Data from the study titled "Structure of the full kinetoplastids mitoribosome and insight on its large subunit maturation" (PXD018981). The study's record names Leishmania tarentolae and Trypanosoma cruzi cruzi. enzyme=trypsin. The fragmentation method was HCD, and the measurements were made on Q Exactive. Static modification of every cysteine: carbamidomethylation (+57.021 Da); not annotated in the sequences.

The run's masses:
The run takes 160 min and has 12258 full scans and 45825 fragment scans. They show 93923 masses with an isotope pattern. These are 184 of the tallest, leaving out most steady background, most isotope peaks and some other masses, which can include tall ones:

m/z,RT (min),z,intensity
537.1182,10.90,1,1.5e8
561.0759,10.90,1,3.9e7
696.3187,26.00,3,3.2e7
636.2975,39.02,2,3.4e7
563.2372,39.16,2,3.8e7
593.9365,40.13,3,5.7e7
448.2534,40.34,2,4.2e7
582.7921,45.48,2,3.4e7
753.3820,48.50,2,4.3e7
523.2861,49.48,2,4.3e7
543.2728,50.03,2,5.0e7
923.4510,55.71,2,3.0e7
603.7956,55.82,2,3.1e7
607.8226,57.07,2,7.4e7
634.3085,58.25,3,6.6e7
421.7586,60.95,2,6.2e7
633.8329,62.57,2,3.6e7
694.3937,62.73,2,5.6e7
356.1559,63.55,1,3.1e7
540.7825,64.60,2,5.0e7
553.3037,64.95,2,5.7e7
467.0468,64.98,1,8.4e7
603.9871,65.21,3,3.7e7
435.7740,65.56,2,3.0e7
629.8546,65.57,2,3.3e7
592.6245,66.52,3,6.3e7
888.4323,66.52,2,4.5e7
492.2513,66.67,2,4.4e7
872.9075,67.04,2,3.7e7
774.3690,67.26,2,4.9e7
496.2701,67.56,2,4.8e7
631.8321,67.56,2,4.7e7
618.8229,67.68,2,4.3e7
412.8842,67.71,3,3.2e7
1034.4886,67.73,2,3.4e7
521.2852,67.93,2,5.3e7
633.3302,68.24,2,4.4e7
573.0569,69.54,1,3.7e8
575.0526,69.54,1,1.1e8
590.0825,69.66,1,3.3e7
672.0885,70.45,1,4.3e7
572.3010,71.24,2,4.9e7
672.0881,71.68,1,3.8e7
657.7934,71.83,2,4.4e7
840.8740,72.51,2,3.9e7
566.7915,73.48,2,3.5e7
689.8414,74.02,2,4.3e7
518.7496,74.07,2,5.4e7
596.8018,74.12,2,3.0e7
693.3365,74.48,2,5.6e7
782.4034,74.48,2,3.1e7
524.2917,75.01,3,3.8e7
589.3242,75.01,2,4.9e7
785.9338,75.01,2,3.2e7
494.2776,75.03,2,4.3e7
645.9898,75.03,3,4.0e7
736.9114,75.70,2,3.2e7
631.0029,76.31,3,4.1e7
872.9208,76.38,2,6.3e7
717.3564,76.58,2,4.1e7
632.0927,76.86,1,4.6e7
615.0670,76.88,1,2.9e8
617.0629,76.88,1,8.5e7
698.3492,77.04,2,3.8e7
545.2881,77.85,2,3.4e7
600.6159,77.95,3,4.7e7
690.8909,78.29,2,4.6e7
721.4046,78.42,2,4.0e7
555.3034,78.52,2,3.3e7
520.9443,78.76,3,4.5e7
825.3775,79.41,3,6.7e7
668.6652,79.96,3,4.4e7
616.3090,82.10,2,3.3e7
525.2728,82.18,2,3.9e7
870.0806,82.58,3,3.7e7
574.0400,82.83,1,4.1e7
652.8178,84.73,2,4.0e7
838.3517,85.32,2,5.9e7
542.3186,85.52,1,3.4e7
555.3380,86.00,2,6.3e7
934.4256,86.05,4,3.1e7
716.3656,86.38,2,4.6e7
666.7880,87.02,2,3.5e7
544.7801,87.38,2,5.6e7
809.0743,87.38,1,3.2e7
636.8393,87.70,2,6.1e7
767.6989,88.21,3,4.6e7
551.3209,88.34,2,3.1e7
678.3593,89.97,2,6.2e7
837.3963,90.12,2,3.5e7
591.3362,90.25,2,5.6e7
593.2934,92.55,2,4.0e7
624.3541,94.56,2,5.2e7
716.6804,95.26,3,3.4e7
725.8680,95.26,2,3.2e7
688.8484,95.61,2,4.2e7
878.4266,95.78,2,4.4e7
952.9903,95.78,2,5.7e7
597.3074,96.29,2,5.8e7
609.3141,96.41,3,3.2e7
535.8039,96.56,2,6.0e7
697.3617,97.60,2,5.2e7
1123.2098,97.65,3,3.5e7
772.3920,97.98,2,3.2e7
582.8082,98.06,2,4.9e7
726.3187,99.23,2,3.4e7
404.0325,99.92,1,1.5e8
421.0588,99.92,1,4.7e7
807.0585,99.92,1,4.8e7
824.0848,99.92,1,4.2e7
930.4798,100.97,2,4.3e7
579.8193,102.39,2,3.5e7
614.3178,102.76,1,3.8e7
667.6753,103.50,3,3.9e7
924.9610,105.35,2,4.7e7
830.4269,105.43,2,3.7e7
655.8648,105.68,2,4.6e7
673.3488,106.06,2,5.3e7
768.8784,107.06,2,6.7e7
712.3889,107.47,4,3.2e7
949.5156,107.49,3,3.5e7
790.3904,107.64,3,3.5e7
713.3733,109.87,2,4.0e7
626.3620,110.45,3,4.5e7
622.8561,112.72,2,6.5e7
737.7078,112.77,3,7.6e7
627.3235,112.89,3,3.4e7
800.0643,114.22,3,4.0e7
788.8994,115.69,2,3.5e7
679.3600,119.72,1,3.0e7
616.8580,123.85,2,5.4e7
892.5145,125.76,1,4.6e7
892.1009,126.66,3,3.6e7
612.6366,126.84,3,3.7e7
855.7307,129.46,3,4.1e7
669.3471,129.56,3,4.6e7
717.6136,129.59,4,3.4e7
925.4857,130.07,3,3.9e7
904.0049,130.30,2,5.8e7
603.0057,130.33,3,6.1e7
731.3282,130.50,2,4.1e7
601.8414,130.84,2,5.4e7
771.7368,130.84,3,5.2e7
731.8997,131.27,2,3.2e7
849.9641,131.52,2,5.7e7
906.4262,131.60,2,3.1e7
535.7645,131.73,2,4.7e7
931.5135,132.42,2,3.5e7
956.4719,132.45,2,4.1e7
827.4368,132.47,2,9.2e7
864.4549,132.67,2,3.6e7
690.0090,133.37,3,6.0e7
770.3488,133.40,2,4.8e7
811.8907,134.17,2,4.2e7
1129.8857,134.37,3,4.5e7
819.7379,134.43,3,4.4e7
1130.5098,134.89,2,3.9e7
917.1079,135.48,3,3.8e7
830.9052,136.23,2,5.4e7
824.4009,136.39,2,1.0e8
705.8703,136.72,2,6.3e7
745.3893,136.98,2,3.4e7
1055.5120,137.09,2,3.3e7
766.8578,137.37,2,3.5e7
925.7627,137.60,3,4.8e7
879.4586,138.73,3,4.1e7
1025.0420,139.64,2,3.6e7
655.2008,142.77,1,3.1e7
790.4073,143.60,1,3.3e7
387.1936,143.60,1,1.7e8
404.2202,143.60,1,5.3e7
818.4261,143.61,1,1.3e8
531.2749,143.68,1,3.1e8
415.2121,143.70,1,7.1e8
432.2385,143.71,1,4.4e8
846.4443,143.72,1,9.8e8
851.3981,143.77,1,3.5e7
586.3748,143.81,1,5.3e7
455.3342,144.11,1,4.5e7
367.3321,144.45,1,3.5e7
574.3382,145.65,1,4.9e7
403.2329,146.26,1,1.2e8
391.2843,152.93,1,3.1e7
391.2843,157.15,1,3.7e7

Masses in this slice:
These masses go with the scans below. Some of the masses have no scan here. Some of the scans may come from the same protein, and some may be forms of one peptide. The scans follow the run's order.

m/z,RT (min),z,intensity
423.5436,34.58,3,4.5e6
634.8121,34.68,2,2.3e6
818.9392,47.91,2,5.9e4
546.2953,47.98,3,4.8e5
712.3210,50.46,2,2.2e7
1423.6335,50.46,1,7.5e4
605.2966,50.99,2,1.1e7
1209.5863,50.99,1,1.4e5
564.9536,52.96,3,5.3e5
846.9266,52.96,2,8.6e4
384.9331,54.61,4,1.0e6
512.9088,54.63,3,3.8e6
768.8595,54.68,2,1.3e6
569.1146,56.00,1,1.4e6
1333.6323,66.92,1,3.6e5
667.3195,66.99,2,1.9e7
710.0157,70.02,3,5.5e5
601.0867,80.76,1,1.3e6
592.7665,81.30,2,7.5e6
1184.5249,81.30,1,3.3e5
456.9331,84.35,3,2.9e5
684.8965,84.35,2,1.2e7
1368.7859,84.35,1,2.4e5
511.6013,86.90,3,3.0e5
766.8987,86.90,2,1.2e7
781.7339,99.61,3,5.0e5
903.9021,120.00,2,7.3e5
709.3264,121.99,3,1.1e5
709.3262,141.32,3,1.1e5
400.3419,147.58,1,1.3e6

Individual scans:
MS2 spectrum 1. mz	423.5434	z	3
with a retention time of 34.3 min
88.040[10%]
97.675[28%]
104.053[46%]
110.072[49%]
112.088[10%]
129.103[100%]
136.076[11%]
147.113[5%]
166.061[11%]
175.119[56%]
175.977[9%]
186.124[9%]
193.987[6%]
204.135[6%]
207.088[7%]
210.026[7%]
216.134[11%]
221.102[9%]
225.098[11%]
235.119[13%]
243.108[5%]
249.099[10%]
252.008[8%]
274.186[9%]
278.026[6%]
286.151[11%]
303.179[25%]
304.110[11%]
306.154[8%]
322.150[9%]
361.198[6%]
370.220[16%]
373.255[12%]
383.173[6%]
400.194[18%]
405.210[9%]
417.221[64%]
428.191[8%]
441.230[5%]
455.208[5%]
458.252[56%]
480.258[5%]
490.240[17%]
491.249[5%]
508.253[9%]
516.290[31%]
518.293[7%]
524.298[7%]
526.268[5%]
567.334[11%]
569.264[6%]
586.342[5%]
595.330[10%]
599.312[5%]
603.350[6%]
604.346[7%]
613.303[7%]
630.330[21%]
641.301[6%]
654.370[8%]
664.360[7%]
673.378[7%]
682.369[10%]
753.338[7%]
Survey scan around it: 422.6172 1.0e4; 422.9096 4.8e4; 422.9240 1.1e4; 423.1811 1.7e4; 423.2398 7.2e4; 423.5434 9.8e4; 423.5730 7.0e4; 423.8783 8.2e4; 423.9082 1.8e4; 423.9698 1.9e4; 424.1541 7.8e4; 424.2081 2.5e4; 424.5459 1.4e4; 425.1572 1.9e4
Leading candidate: SPHSVMNVNQR (prob. 99%)
Explained peaks:
104.053,immonium M
110.072,immonium H
112.088,immonium R-NH3
175.119,y1
286.151,y2-NH3
303.179,y2
322.150,b3
400.194,y3-NH3
417.221,y3
455.208,internal HSVM
480.258,a5
490.240,b5-H2O
508.253,b5
516.290,y4
613.303,y5-NH3
630.330,y5
753.338,b7

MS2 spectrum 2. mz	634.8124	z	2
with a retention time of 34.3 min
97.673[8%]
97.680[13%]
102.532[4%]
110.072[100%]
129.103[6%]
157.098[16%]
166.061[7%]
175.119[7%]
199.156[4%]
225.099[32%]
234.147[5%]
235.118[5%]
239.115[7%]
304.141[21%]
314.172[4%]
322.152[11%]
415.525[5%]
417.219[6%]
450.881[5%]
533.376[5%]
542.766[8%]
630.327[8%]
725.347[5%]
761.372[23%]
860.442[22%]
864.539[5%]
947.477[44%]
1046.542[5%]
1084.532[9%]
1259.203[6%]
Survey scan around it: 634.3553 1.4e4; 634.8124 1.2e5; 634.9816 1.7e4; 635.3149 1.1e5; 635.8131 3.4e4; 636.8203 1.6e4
The same neutral mass as scan 1, at another charge and at about the same time. Shared peaks include that scan's b3, y1, y3 and y5.
Leading candidate: SPHSVMNVNQR (prob. 99%)
Explained peaks:
110.072,immonium H
157.098,a2
175.119,y1
225.099,internal HS
235.118,internal PH
304.141,b3-H2O
322.152,b3
417.219,y3
542.766,y9^2
630.327,y5
761.372,y6
860.442,y7
947.477,y8
1084.532,y9

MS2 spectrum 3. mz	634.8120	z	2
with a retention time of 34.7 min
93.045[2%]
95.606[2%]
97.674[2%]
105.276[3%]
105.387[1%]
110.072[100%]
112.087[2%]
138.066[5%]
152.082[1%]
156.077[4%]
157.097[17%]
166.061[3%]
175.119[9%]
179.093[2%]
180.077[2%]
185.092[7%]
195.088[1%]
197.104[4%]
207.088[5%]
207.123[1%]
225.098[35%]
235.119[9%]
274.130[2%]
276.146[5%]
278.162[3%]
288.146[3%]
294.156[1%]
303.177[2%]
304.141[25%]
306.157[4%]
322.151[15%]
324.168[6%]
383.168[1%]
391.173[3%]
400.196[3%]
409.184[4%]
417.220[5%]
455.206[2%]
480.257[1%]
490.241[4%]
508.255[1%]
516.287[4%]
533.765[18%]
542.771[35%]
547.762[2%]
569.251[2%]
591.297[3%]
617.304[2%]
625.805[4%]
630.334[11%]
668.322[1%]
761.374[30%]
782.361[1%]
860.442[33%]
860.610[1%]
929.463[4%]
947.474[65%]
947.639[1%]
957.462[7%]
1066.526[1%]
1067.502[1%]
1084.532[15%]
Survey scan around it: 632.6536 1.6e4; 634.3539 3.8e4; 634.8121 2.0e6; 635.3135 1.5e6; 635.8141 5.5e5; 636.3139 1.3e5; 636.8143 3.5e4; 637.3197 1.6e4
The same precursor as scan 2 and at about the same time. The peaks in common include scan 2's y1, y3, y5, y6, y7, y8, y9 and y9^2.
Leading candidate: SPHSVMNVNQR (prob. 99%)
Explained peaks:
110.072,immonium H
112.087,immonium R-NH3
157.097,a2
175.119,y1
185.092,b2
197.104,internal HS-CO
207.088,internal HS-H2O
207.123,internal PH-CO
225.098,internal HS
235.119,internal PH
294.156,a3
303.177,y2
304.141,b3-H2O
306.157,internal HSV-H2O
322.151,b3
324.168,internal HSV
391.173,b4-H2O
400.196,y3-NH3
409.184,b4
417.220,y3
455.206,internal HSVM
480.257,a5
490.241,b5-H2O
508.255,b5
516.287,y4
533.765,y9-H2O^2
542.771,y9^2
547.762,b10^2
591.297,y10^2
625.805,p-H2O^2
630.334,y5
761.374,y6
860.442,y7
929.463,y8-H2O
947.474,y8
1066.526,y9-H2O
1067.502,y9-NH3
1084.532,y9

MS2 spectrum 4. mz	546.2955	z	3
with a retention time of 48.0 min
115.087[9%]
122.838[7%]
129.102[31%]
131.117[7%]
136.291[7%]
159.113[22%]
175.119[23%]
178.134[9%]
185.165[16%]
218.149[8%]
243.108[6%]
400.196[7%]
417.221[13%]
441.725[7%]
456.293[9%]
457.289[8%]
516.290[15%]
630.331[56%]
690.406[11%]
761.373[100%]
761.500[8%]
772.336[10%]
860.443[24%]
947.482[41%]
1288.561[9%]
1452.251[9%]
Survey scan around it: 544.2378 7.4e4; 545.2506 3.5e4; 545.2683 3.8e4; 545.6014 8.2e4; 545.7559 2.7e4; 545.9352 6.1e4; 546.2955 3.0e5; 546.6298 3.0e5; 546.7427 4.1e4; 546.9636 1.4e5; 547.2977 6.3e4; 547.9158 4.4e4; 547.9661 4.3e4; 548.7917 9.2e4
Against scan 2, this peptide measures about 368.25 Da heavier. Recurring here: that scan's y1, y3, y5, y6, y7 and y8. Shifted by that mass: scan 2's b3 to 690.406 (b6 here).
Leading candidate: LVRSPHSVMNVNQR (prob. 99%)
Explained peaks:
175.119,y1
185.165,a2
243.108,internal NQ
400.196,y3-NH3
417.221,y3
456.293,b4
516.290,y4
630.331,y5
690.406,b6
761.373,y6
860.443,y7
947.482,y8

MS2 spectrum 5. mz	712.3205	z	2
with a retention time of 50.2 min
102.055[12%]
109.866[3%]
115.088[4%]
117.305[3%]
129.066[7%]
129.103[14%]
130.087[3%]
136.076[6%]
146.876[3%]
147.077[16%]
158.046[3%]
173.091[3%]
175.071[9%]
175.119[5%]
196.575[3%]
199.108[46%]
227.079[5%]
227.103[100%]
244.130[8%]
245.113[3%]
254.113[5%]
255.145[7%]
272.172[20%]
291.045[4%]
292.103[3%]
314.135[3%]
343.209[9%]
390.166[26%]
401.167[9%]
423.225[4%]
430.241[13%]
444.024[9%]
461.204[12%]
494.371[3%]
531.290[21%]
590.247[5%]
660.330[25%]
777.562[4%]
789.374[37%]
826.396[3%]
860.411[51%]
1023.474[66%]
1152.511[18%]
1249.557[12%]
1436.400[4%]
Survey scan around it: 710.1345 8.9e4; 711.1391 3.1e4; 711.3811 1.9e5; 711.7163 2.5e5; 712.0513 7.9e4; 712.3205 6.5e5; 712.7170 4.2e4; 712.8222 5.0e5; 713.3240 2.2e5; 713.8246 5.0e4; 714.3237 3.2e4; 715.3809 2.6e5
Leading candidate: SSPEYAEETSAPR (prob. 99%)
Explained peaks:
102.055,immonium E
136.076,immonium Y
147.077,a2
175.071,b2
175.119,y1
199.108,internal PE-CO
227.103,internal PE
244.130,a3
254.113,b3-H2O
255.145,y2-NH3
272.172,y2
314.135,internal SPE
343.209,y3
390.166,internal PEY
401.167,b4
430.241,y4
461.204,internal PEYA
531.290,y5
590.247,internal PEYAE
660.330,y6
789.374,y7
860.411,y8
1023.474,y9
1152.511,y10

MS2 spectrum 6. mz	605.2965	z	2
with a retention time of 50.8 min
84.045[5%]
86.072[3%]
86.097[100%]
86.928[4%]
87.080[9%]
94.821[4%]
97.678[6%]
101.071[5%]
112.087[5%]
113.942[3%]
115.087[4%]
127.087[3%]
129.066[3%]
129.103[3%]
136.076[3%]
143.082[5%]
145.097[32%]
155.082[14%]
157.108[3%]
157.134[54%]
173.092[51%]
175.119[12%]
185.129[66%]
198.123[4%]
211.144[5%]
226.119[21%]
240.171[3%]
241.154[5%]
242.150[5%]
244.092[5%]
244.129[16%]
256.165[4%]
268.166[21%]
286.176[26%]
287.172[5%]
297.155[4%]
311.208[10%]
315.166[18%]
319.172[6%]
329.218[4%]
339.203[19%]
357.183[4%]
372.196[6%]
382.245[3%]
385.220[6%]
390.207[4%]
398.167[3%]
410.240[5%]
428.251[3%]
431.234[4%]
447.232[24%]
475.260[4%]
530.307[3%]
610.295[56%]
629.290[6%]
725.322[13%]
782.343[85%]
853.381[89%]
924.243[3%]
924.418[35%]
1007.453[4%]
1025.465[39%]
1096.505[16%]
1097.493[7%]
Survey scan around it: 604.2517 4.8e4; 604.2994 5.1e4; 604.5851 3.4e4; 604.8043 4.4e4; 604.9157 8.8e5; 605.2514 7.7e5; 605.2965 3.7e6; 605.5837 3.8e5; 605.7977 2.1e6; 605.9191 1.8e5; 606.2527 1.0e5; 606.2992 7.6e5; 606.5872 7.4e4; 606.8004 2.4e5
Leading candidate: IATAAGDYGAGSR (prob. 99%)
Explained peaks:
86.097,immonium L/I
101.071,internal AG-CO
112.087,immonium R-NH3
115.087,internal AA-CO
129.066,internal AG
136.076,immonium Y
143.082,internal AA
145.097,internal AT-CO
155.082,internal AT-H2O
157.108,y1-H2O
157.134,a2
173.092,internal AT
175.119,y1
185.129,b2
226.119,internal ATA-H2O
244.092,internal AGD
244.129,internal ATA
268.166,b3-H2O
286.176,b3
315.166,internal ATAA
319.172,y3
339.203,b4-H2O
372.196,y4-H2O
390.207,y4
410.240,b5-H2O
428.251,b5
447.232,y5
610.295,y6
725.322,y7
782.343,y8
853.381,y9
924.418,y10
1007.453,y11-H2O
1025.465,y11
1096.505,y12

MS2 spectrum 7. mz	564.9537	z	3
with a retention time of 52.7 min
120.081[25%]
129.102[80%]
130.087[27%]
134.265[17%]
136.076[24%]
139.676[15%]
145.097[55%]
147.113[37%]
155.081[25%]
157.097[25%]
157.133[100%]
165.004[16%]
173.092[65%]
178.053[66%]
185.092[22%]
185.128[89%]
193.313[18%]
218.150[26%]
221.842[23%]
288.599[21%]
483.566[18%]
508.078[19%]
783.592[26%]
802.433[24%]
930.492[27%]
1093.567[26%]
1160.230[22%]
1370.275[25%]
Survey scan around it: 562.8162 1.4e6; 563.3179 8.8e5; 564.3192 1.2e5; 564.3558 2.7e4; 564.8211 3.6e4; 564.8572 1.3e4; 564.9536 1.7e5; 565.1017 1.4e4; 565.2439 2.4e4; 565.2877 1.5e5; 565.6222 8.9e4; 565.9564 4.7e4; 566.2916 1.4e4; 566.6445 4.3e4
Relative to scan 6, the neutral mass is about 483.26 Da heavier. The peaks in common include that scan's b2. Shifted by that mass: scan 6's y3 to 802.433 (y7 here), y5 to 930.492 (y9 here).
Leading candidate: IATAAGDYGAGSRHFAK (prob. 90%)
Explained peaks:
120.081,immonium F
129.102,y1-H2O
130.087,y1-NH3
136.076,immonium Y
145.097,internal AT-CO
147.113,y1
155.081,internal AT-H2O
157.133,a2
173.092,internal AT
185.128,b2
218.150,y2
802.433,y7
930.492,y9

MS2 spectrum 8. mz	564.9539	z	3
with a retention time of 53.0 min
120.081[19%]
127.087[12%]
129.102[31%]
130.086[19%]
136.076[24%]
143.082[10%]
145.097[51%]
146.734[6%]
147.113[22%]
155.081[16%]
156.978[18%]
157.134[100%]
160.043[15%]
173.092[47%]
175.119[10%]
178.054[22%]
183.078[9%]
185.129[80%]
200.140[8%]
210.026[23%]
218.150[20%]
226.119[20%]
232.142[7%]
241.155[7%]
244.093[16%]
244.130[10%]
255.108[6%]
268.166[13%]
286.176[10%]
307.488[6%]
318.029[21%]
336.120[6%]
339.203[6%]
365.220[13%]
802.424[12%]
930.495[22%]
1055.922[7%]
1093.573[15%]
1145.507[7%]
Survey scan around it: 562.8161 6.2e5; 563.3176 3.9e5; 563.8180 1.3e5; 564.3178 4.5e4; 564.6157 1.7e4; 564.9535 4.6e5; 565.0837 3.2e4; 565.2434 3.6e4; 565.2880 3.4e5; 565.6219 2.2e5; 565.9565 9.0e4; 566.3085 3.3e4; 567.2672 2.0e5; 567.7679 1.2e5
Same precursor as scan 7 and at about the same time. The peaks in common include that scan's b2, y1, y2, y7 and y9.
Leading candidate: IATAAGDYGAGSRHFAK (prob. 99%)
Explained peaks:
120.081,immonium F
129.102,y1-H2O
130.086,y1-NH3
136.076,immonium Y
143.082,internal AA
145.097,internal AT-CO
147.113,y1
155.081,internal AT-H2O
157.134,a2
173.092,internal AT
185.129,b2
200.140,y2-H2O
218.150,y2
226.119,internal ATA-H2O
244.093,internal AGD
244.130,internal ATA
268.166,b3-H2O
286.176,b3
336.120,internal GDY
339.203,b4-H2O
365.220,y3
802.424,y7
930.495,y9

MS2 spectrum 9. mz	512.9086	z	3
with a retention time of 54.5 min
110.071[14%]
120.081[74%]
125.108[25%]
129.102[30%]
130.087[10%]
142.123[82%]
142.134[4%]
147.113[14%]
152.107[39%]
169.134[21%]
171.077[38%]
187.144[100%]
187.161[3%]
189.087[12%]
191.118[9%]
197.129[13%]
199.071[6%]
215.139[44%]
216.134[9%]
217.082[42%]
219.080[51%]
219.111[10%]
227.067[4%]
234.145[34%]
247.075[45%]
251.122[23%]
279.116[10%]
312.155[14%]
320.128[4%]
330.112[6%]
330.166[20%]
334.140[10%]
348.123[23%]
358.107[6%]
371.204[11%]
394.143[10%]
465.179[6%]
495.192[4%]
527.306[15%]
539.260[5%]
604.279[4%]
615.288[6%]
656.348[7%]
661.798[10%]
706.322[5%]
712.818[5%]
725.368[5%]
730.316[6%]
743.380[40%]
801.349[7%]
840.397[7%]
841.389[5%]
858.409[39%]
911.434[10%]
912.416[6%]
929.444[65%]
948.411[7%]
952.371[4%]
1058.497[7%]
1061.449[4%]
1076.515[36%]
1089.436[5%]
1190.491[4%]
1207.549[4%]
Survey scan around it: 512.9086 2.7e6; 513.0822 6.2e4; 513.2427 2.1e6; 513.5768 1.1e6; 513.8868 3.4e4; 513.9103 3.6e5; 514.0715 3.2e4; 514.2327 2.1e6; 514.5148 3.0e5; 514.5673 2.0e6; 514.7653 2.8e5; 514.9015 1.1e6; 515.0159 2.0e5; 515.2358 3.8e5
Leading candidate: LTDMFADSERHSK (prob. 99%)
Explained peaks:
110.071,immonium H
120.081,immonium F
129.102,y1-H2O
130.087,y1-NH3
147.113,y1
187.144,a2
189.087,internal TD-CO
191.118,internal FA-CO
197.129,b2-H2O
199.071,internal TD-H2O
215.139,b2
216.134,y2-H2O
217.082,internal TD
219.080,internal DM-CO
219.111,internal FA
234.145,y2
247.075,internal DM
251.122,internal MF-CO
279.116,internal MF
312.155,b3-H2O
330.112,internal TDM-H2O
330.166,b3
334.140,internal FAD
348.123,internal TDM
371.204,y3
394.143,internal DMF
465.179,internal DMFA
495.192,internal TDMF
527.306,y4
604.279,y10^2
656.348,y5
661.798,y11^2
725.368,y6-H2O
743.380,y6
840.397,y7-H2O
841.389,y7-NH3
858.409,y7
911.434,y8-H2O
912.416,y8-NH3
929.444,y8
1058.497,y9-H2O
1076.515,y9
1207.549,y10

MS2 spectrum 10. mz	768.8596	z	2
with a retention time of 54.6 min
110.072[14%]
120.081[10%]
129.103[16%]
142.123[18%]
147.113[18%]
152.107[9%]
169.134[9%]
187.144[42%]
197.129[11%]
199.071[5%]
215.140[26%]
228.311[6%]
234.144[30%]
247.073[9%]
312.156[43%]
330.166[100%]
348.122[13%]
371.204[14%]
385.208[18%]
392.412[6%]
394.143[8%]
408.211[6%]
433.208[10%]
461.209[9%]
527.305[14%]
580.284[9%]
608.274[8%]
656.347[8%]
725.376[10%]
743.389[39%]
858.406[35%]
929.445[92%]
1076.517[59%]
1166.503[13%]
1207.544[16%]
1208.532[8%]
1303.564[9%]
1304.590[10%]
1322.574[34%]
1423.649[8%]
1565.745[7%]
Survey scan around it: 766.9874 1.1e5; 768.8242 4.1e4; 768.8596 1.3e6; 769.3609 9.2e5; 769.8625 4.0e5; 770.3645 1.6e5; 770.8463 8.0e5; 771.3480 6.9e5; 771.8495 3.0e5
Same neutral mass as scan 9, in a different charge state and at about the same time. The peaks in common include that scan's y3, y4, y5, y6, y7, y8, y9 and y10.
Leading candidate: LTDMFADSERHSK (prob. 99%)
Explained peaks:
110.072,immonium H
120.081,immonium F
129.103,y1-H2O
147.113,y1
187.144,a2
197.129,b2-H2O
215.140,b2
234.144,y2
247.073,internal DM
312.156,b3-H2O
330.166,b3
348.122,internal TDM
371.204,y3
394.143,internal DMF
433.208,a4
461.209,b4
527.305,y4
580.284,a5
608.274,b5
656.347,y5
725.376,y6-H2O
743.389,y6
858.406,y7
929.445,y8
1076.517,y9
1166.503,b10
1207.544,y10
1303.564,b11
1304.590,y11-H2O
1322.574,y11
1423.649,y12

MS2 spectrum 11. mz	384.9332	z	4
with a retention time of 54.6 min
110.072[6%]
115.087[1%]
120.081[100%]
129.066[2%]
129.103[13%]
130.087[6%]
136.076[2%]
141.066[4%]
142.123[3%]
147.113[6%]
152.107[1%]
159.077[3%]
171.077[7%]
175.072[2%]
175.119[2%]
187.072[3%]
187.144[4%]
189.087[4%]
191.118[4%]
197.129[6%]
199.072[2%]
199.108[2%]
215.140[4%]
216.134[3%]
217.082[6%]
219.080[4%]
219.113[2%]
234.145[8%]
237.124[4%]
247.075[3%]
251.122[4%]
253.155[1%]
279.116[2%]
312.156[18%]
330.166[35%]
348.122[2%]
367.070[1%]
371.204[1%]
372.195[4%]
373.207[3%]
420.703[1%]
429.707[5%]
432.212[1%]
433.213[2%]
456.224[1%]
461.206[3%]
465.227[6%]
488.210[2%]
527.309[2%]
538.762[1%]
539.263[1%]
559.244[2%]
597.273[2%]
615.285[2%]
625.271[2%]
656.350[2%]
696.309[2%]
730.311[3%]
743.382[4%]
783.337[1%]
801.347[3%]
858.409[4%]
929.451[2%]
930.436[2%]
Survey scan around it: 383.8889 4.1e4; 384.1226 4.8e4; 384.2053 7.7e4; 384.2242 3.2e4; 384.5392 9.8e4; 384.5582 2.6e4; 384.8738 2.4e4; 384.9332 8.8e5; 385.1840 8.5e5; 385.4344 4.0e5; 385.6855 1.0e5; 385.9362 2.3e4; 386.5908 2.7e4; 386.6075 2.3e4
The same neutral mass as scan 9, at another charge and at about the same time. Shared peaks include scan 9's y1, y2, y3, y4, y5, y6, y7 and y8.
Leading candidate: LTDMFADSERHSK (prob. 99%)
Explained peaks:
110.072,immonium H
120.081,immonium F
129.103,y1-H2O
130.087,y1-NH3
147.113,y1
159.077,internal AD-CO
187.072,internal AD
187.144,a2
189.087,internal TD-CO
191.118,internal FA-CO
197.129,b2-H2O
199.072,internal TD-H2O
215.140,b2
216.134,y2-H2O
217.082,internal TD
219.080,internal DM-CO
219.113,internal FA
234.145,y2
247.075,internal DM
251.122,internal MF-CO
279.116,internal MF
312.156,b3-H2O
330.166,b3
348.122,internal TDM
371.204,y3
372.195,y6^2
420.703,y7-H2O^2
429.707,y7^2
433.213,a4
456.224,y8-H2O^2
461.206,b4
465.227,y8^2
488.210,internal DSER
527.309,y4
538.762,y9^2
539.263,y9^2 isotope
656.350,y5
743.382,y6
858.409,y7
929.451,y8

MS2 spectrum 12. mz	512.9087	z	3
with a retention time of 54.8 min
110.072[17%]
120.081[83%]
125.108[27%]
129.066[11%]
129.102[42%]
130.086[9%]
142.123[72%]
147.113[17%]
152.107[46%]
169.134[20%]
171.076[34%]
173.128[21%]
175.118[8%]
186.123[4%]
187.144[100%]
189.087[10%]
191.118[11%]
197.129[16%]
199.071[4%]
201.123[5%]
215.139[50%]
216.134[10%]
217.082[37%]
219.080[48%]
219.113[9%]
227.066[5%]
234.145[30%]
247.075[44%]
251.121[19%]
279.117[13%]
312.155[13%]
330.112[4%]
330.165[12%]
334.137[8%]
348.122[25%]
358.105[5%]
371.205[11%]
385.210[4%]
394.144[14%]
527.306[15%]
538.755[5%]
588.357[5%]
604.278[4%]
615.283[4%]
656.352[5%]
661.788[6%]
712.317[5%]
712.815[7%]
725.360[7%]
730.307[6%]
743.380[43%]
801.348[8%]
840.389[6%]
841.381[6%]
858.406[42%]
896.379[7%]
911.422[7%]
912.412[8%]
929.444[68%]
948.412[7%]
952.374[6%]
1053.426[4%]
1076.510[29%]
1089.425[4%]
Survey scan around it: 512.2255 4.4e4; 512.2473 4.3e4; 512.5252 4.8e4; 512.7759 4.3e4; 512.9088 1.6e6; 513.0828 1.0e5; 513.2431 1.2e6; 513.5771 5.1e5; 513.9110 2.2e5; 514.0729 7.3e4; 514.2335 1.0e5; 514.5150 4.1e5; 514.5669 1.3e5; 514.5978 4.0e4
Same precursor as scan 9 and at about the same time. The peaks in common include that scan's y4, y5, y6, y7, y8, y9, y10^2 and y11^2.
Leading candidate: LTDMFADSERHSK (prob. 99%)
Explained peaks:
110.072,immonium H
120.081,immonium F
129.102,y1-H2O
130.086,y1-NH3
147.113,y1
187.144,a2
189.087,internal TD-CO
191.118,internal FA-CO
197.129,b2-H2O
199.071,internal TD-H2O
215.139,b2
216.134,y2-H2O
217.082,internal TD
219.080,internal DM-CO
219.113,internal FA
234.145,y2
247.075,internal DM
251.121,internal MF-CO
279.117,internal MF
312.155,b3-H2O
330.112,internal TDM-H2O
330.165,b3
334.137,internal FAD
348.122,internal TDM
371.205,y3
394.144,internal DMF
527.306,y4
538.755,y9^2
604.278,y10^2
656.352,y5
661.788,y11^2
712.317,y12^2
712.815,y12^2 isotope
743.380,y6
840.389,y7-H2O
841.381,y7-NH3
858.406,y7
912.412,y8-NH3
929.444,y8
1076.510,y9

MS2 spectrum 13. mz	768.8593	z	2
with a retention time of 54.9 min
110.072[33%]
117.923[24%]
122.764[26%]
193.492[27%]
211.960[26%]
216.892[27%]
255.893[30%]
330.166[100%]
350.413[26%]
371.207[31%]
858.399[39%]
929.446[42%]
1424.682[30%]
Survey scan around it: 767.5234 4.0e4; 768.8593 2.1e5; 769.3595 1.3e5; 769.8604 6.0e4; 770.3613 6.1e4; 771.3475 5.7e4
Same neutral mass as scan 9, in a different charge state and at about the same time. Recurring here: scan 9's b3, y3, y7 and y8.
Leading candidate: LTDMFADSERHSK (prob. 90%)
Explained peaks:
110.072,immonium H
330.166,b3
371.207,y3
858.399,y7
929.446,y8

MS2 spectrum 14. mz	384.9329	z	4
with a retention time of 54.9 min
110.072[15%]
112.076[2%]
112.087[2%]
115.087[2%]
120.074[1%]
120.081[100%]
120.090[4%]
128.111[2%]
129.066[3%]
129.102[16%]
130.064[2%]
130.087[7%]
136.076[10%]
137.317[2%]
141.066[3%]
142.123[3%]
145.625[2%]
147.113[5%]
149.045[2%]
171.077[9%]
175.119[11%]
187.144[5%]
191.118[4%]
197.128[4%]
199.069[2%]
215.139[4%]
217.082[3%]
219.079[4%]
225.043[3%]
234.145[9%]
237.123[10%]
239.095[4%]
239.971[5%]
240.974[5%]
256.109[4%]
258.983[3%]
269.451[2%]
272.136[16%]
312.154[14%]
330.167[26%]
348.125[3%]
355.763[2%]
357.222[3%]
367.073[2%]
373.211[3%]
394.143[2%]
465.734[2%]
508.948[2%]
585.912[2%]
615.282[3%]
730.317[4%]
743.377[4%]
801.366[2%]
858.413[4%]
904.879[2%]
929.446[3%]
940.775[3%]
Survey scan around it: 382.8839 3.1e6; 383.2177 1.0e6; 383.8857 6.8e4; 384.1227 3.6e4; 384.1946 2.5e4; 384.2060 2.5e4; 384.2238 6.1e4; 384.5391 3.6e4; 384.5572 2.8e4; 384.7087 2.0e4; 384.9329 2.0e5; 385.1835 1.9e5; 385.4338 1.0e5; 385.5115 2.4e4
Same precursor as scan 11 and at about the same time. Recurring here: scan 11's b2, b3, y1, y2, y6, y7 and y8.
Leading candidate: LTDMFADSERHSK (prob. 99%)
Explained peaks:
110.072,immonium H
112.087,immonium R-NH3
120.081,immonium F
129.102,y1-H2O
130.087,y1-NH3
147.113,y1
187.144,a2
197.128,b2-H2O
215.139,b2
217.082,internal TD
234.145,y2
312.154,b3-H2O
330.167,b3
348.125,internal TDM
394.143,internal DMF
743.377,y6
858.413,y7
929.446,y8

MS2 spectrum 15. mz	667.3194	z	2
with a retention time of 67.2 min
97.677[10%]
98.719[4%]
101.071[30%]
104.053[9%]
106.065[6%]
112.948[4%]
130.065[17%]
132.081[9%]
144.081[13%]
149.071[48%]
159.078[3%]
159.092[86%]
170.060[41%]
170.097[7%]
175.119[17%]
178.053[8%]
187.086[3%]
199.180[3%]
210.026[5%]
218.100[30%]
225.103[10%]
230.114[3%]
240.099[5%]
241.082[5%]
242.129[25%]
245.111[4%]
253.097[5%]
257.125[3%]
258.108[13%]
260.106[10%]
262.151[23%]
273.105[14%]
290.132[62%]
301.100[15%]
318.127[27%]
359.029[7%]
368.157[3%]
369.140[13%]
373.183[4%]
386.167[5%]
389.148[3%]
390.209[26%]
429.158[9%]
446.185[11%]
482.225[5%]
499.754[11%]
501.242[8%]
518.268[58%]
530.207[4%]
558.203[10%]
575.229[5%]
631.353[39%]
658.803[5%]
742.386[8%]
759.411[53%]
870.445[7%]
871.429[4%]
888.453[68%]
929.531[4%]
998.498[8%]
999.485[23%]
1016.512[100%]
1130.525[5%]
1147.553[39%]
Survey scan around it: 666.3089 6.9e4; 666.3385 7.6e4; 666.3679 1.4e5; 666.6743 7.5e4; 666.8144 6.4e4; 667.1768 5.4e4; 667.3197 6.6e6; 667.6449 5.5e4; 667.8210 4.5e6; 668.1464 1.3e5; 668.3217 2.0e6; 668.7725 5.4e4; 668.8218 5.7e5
Leading candidate: WMQEQIQQSR (prob. 99%)
Explained peaks:
101.071,immonium Q
104.053,immonium M
159.092,immonium W
175.119,y1
230.114,internal QE-CO
240.099,internal QE-H2O
257.125,internal QQ
258.108,internal QE
260.106,internal MQ
262.151,y2
290.132,a2
318.127,b2
368.157,internal QEQ-H2O
373.183,y3-NH3
386.167,internal QEQ
389.148,internal MQE
390.209,y3
429.158,b3-NH3
446.185,b3
499.754,y8-H2O^2
501.242,y4-NH3
518.268,y4
558.203,b4-NH3
575.229,b4
631.353,y5
658.803,p-NH3^2
742.386,y6-NH3
759.411,y6
870.445,y7-H2O
871.429,y7-NH3
888.453,y7
998.498,y8-H2O
999.485,y8-NH3
1016.512,y8
1130.525,y9-NH3
1147.553,y9

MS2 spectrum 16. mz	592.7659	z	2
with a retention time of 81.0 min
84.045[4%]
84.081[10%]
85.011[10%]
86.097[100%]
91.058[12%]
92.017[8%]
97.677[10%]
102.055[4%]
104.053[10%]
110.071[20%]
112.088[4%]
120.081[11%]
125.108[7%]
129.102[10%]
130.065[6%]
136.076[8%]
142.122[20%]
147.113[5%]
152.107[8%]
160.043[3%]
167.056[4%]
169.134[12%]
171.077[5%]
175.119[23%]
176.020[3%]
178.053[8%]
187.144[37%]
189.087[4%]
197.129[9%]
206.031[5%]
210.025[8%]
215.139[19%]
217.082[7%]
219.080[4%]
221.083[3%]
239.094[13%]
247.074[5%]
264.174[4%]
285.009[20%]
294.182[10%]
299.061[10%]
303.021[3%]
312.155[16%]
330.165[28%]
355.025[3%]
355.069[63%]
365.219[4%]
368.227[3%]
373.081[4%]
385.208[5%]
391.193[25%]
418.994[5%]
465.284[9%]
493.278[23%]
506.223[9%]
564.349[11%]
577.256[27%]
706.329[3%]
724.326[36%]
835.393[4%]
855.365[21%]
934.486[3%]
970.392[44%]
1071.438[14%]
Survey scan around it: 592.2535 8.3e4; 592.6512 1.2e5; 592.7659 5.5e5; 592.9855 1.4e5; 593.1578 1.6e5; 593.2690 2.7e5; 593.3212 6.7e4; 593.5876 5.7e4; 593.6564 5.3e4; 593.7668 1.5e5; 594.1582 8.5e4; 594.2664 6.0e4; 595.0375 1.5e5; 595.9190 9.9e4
Relative to scan 14, this peptide measures about 352.19 Da lighter. Recurring here: scan 14's b2 and b3. Shifted by that mass: scan 14's y6 to 391.193 (y3 here), y7 to 506.223 (y4 here), y8 to 577.256 (y5 here).
Leading candidate: LTDMFADSER (prob. 99%)
Explained peaks:
84.045,immonium E-H2O
86.097,immonium L/I
102.055,immonium E
104.053,immonium M
112.088,immonium R-NH3
120.081,immonium F
175.119,y1
187.144,a2
189.087,internal TD-CO
197.129,b2-H2O
215.139,b2
217.082,internal TD
219.080,internal DM-CO
247.074,internal DM
312.155,b3-H2O
330.165,b3
391.193,y3
506.223,y4
577.256,y5
724.326,y6
855.365,y7
970.392,y8
1071.438,y9

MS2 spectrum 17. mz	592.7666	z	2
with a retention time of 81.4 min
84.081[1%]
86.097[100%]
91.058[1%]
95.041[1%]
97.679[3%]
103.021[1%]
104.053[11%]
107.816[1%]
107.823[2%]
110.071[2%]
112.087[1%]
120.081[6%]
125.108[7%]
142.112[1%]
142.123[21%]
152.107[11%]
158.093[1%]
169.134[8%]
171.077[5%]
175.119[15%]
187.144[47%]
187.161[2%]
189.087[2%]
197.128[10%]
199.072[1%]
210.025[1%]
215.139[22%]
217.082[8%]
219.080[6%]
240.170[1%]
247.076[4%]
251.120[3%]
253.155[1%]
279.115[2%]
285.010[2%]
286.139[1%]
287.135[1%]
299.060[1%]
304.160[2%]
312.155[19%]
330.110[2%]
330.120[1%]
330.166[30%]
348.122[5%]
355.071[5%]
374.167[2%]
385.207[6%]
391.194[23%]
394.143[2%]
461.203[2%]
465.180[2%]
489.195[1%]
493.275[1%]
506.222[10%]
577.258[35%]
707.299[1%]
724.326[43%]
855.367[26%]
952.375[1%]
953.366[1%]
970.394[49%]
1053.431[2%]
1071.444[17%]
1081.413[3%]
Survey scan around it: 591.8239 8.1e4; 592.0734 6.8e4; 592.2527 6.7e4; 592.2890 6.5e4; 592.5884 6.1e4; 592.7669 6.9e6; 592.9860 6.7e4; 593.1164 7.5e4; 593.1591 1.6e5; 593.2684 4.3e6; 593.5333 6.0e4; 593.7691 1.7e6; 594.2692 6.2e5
Same precursor as scan 16 and at about the same time. The peaks in common include scan 16's y1, y3, y4, y5, y6, y7, y8 and y9.
Leading candidate: LTDMFADSER (prob. 99%)
Explained peaks:
86.097,immonium L/I
104.053,immonium M
112.087,immonium R-NH3
120.081,immonium F
158.093,y1-NH3
175.119,y1
187.144,a2
189.087,internal TD-CO
197.128,b2-H2O
199.072,internal TD-H2O
215.139,b2
217.082,internal TD
219.080,internal DM-CO
247.076,internal DM
251.120,internal MF-CO
279.115,internal MF
287.135,y2-NH3
304.160,y2
312.155,b3-H2O
330.110,internal TDM-H2O
330.166,b3
348.122,internal TDM
374.167,y3-NH3
391.194,y3
394.143,internal DMF
461.203,b4
465.180,internal DMFA
489.195,y4-NH3
506.222,y4
577.258,y5
707.299,y6-NH3
724.326,y6
855.367,y7
952.375,y8-H2O
953.366,y8-NH3
970.394,y8
1053.431,y9-H2O
1071.444,y9

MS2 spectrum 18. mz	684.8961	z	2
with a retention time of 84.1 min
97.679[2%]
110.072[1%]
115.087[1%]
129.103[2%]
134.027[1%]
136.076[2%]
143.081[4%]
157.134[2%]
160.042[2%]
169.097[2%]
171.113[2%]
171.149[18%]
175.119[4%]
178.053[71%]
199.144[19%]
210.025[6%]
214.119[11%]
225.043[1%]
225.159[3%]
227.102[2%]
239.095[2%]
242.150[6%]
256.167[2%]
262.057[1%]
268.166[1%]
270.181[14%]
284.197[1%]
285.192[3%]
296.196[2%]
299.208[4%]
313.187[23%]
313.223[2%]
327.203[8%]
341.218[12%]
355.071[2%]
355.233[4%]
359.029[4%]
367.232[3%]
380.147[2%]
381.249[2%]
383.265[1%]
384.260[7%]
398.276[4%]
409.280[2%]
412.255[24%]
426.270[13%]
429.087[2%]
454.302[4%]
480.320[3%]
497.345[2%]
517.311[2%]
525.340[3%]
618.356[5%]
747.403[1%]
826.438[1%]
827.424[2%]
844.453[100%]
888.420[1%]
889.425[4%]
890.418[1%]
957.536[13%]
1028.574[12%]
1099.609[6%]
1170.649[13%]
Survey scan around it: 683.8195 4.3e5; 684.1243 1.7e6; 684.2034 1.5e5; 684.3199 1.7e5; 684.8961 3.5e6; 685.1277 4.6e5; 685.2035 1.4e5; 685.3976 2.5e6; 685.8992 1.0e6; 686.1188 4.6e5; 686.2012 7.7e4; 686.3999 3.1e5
Leading candidate: VVAAAIPETGVSVR (prob. 99%)
Explained peaks:
115.087,internal AA-CO
143.081,internal AA
171.113,internal VA
171.149,a2
175.119,y1
199.144,b2
214.119,internal AAA
227.102,internal PE
242.150,internal VAA
256.167,internal AAI
270.181,b3
313.187,internal VAAA
313.223,a4
327.203,internal AAAI
341.218,b4
384.260,a5
412.255,b5
497.345,a6
517.311,y5
525.340,b6
618.356,y6
747.403,y7
826.438,y8-H2O
827.424,y8-NH3
844.453,y8
957.536,y9
1028.574,y10
1099.609,y11
1170.649,y12

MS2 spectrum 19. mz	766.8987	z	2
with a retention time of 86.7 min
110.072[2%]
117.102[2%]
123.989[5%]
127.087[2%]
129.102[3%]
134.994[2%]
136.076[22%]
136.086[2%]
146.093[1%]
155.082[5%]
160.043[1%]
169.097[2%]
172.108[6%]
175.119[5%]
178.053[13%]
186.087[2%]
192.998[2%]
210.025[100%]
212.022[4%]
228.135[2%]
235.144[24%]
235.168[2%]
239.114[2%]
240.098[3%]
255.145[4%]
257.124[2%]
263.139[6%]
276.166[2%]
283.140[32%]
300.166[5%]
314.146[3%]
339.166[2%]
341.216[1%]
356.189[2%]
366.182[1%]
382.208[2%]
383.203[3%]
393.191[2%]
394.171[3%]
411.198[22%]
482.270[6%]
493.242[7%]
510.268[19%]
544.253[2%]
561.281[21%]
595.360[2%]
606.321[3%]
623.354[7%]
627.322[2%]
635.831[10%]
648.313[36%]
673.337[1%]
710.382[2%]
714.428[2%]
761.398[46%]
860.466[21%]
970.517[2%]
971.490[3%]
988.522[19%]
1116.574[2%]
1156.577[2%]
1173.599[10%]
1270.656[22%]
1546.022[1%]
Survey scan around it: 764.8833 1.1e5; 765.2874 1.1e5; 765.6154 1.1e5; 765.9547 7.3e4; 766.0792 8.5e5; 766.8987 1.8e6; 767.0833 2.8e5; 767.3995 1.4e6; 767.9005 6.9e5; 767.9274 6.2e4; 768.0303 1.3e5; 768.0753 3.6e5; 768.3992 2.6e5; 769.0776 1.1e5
Leading candidate: YVPGQQVISPGMTR (prob. 99%)
Explained peaks:
127.087,internal PG-CO
136.076,immonium Y
155.082,internal PG
175.119,y1
186.087,internal GQ
228.135,internal QV
235.144,a2
257.124,internal QQ
263.139,b2
276.166,y2
283.140,internal PGQ
314.146,internal GQQ
341.216,internal QVI
382.208,internal VPGQ
411.198,internal PGQQ
510.268,internal PGQQV
544.253,y5-NH3
561.281,y5
623.354,internal PGQQVI
627.322,y12-NH3^2
635.831,y12^2
648.313,y6
761.398,y7
860.466,y8
970.517,y9-H2O
971.490,y9-NH3
988.522,y9
1116.574,y10
1156.577,y11-NH3
1173.599,y11
1270.656,y12

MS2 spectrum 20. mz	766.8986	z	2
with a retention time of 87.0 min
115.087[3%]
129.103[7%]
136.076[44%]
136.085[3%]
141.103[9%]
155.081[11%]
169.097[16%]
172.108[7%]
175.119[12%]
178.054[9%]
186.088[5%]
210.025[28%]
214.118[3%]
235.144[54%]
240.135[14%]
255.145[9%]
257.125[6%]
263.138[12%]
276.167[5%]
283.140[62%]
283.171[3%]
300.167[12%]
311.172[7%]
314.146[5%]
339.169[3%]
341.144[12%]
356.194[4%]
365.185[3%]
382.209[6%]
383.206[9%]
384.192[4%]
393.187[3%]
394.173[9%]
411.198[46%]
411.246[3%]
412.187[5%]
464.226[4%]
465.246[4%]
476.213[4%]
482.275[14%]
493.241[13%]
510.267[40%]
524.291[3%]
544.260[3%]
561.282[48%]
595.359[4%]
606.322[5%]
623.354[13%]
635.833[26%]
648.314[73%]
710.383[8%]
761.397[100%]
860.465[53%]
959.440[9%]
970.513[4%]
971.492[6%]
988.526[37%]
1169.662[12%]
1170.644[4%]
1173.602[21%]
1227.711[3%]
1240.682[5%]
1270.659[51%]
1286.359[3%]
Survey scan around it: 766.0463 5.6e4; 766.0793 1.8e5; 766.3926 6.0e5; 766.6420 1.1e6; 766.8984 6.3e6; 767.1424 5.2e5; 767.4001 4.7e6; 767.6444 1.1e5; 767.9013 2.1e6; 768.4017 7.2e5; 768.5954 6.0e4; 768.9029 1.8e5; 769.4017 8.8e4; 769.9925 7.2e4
Same precursor as scan 19 and at about the same time. Shared peaks include scan 19's y5, y6, y7, y8, y9, y11, y12 and y12^2.
Leading candidate: YVPGQQVISPGMTR (prob. 99%)
Explained peaks:
136.076,immonium Y
155.081,internal PG
175.119,y1
186.088,internal GQ
235.144,a2
257.125,internal QQ
263.138,b2
276.167,y2
283.140,internal PGQ
314.146,internal GQQ
356.194,internal QQV
382.209,internal VPGQ
411.198,internal PGQQ
464.226,y4
510.267,internal PGQQV
544.260,y5-NH3
561.282,y5
623.354,internal PGQQVI
635.833,y12^2
648.314,y6
761.397,y7
860.465,y8
970.513,y9-H2O
971.492,y9-NH3
988.526,y9
1173.602,y11
1270.659,y12

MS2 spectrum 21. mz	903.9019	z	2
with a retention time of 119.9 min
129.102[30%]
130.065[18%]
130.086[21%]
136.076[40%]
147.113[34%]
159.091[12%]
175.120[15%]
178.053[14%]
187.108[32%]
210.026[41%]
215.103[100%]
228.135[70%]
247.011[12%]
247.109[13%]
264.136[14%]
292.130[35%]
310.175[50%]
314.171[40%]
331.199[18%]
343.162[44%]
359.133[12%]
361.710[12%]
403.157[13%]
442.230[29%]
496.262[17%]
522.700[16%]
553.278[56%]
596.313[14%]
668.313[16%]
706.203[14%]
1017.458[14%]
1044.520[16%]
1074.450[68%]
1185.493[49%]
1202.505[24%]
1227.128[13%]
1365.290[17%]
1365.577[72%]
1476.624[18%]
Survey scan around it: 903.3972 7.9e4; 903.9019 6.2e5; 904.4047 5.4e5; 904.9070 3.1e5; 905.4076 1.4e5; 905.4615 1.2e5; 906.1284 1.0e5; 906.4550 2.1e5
Leading candidate: VDVQYQGSDFDGWYK (prob. 99%)
Explained peaks:
129.102,y1-H2O
130.086,y1-NH3
136.076,immonium Y
147.113,y1
159.091,immonium W
187.108,a2
215.103,b2
228.135,internal VQ
264.136,internal QY-CO
292.130,internal QY
310.175,y2
314.171,b3
343.162,internal DVQ
359.133,internal DGW
442.230,b4
496.262,y3
553.278,y4
668.313,y5
1074.450,y9
1185.493,y10-NH3
1202.505,y10
1365.577,y11
1476.624,y12-NH3

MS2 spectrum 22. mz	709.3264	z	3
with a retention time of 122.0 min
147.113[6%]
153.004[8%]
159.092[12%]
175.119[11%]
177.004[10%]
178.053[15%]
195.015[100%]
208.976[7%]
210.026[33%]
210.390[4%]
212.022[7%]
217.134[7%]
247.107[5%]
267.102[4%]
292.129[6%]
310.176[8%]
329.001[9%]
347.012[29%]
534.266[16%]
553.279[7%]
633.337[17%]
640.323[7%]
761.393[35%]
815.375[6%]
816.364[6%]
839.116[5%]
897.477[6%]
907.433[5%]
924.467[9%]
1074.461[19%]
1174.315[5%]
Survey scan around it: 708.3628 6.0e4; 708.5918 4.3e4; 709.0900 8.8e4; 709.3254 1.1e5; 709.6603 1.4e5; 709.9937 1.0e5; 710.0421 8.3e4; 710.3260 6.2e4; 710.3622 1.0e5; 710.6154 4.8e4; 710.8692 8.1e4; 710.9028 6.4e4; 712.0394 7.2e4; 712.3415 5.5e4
Against scan 21, this peptide measures about 319.17 Da heavier. Recurring here: that scan's y1, y2, y4 and y9. Shifted by that mass: that scan's b2 to 534.266 (b4 here), b3 to 633.337 (b5 here), b4 to 761.393 (b6 here).
Leading candidate: YRVDVQYQGSDFDGWYK (prob. 99%)
Explained peaks:
147.113,y1
159.092,immonium W
310.176,y2
534.266,b4
553.279,y4
633.337,b5
761.393,b6
815.375,y6
907.433,b7-NH3
924.467,b7
1074.461,y9

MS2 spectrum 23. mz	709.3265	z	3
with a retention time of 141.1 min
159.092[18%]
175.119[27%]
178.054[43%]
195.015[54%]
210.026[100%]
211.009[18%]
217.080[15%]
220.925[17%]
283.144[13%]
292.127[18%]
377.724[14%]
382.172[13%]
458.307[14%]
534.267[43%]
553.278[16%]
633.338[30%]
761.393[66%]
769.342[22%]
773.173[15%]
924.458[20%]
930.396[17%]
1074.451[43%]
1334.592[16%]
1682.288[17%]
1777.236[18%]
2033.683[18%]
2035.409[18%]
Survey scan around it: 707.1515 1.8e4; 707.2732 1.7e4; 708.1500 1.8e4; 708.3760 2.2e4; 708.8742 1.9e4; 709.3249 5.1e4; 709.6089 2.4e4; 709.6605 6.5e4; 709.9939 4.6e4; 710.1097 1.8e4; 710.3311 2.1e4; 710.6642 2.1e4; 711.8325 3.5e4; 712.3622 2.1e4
The same precursor as scan 22, but 19 min later. Recurring here: that scan's b4, b5, b6, b7, y4 and y9.
Leading candidate: YRVDVQYQGSDFDGWYK (prob. 90%)
Explained peaks:
159.092,immonium W
534.267,b4
553.278,y4
633.338,b5
761.393,b6
924.458,b7
930.396,y7
1074.451,y9

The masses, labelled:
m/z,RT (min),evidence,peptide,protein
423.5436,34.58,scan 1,SPHSVMNVNQR,tRNA pseudouridine synthase A-like protein (A0A640KFM5)
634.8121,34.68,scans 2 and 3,SPHSVMNVNQR,tRNA pseudouridine synthase A-like protein (A0A640KFM5)
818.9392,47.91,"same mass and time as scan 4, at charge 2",LVRSPHSVMNVNQR,tRNA pseudouridine synthase A-like protein (A0A640KFM5)
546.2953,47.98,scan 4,LVRSPHSVMNVNQR,tRNA pseudouridine synthase A-like protein (A0A640KFM5)
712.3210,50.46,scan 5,SSPEYAEETSAPR,tRNA pseudouridine synthase A-like protein (A0A640KFM5)
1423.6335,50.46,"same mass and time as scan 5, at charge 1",SSPEYAEETSAPR,tRNA pseudouridine synthase A-like protein (A0A640KFM5)
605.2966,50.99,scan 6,IATAAGDYGAGSR,tRNA pseudouridine synthase A-like protein (A0A640KFM5)
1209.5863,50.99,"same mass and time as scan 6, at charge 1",IATAAGDYGAGSR,tRNA pseudouridine synthase A-like protein (A0A640KFM5)
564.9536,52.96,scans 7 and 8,IATAAGDYGAGSRHFAK,tRNA pseudouridine synthase A-like protein (A0A640KFM5)
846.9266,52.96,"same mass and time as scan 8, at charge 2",IATAAGDYGAGSRHFAK,tRNA pseudouridine synthase A-like protein (A0A640KFM5)
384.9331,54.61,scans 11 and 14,LTDMFADSERHSK,tRNA pseudouridine synthase A-like protein (A0A640KFM5)
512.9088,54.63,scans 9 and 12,LTDMFADSERHSK,tRNA pseudouridine synthase A-like protein (A0A640KFM5)
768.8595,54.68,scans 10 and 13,LTDMFADSERHSK,tRNA pseudouridine synthase A-like protein (A0A640KFM5)
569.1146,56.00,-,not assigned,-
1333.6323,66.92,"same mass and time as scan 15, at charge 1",WMQEQIQQSR,tRNA pseudouridine synthase A-like protein (A0A640KFM5)
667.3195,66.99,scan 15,WMQEQIQQSR,tRNA pseudouridine synthase A-like protein (A0A640KFM5)
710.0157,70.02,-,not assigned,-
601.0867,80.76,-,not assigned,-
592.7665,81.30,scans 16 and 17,LTDMFADSER,tRNA pseudouridine synthase A-like protein (A0A640KFM5)
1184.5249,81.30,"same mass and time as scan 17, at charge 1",LTDMFADSER,tRNA pseudouridine synthase A-like protein (A0A640KFM5)
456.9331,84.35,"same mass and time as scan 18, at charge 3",VVAAAIPETGVSVR,tRNA pseudouridine synthase A-like protein (A0A640KFM5)
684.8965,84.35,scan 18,VVAAAIPETGVSVR,tRNA pseudouridine synthase A-like protein (A0A640KFM5)
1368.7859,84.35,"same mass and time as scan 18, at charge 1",VVAAAIPETGVSVR,tRNA pseudouridine synthase A-like protein (A0A640KFM5)
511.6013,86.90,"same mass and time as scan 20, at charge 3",YVPGQQVISPGMTR,tRNA pseudouridine synthase A-like protein (A0A640KFM5)
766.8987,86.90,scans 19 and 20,YVPGQQVISPGMTR,tRNA pseudouridine synthase A-like protein (A0A640KFM5)
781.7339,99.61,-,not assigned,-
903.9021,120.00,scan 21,VDVQYQGSDFDGWYK,tRNA pseudouridine synthase A-like protein (A0A640KFM5)
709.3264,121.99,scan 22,YRVDVQYQGSDFDGWYK,tRNA pseudouridine synthase A-like protein (A0A640KFM5)
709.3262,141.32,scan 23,YRVDVQYQGSDFDGWYK,tRNA pseudouridine synthase A-like protein (A0A640KFM5)
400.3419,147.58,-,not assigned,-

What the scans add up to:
- Scans 1, 2, 3, 4, 5, 6, 7, 8, 9, 10, 11, 12, 13, 14, 15, 16, 17, 18, 19, 20, 21, 22 and 23: 12 peptides of tRNA pseudouridine synthase A-like protein (LtaPh_1909300, A0A640KFM5). These scans cover residues 154-203, 275-305, 322-338 and 356-369 of its 681 residues.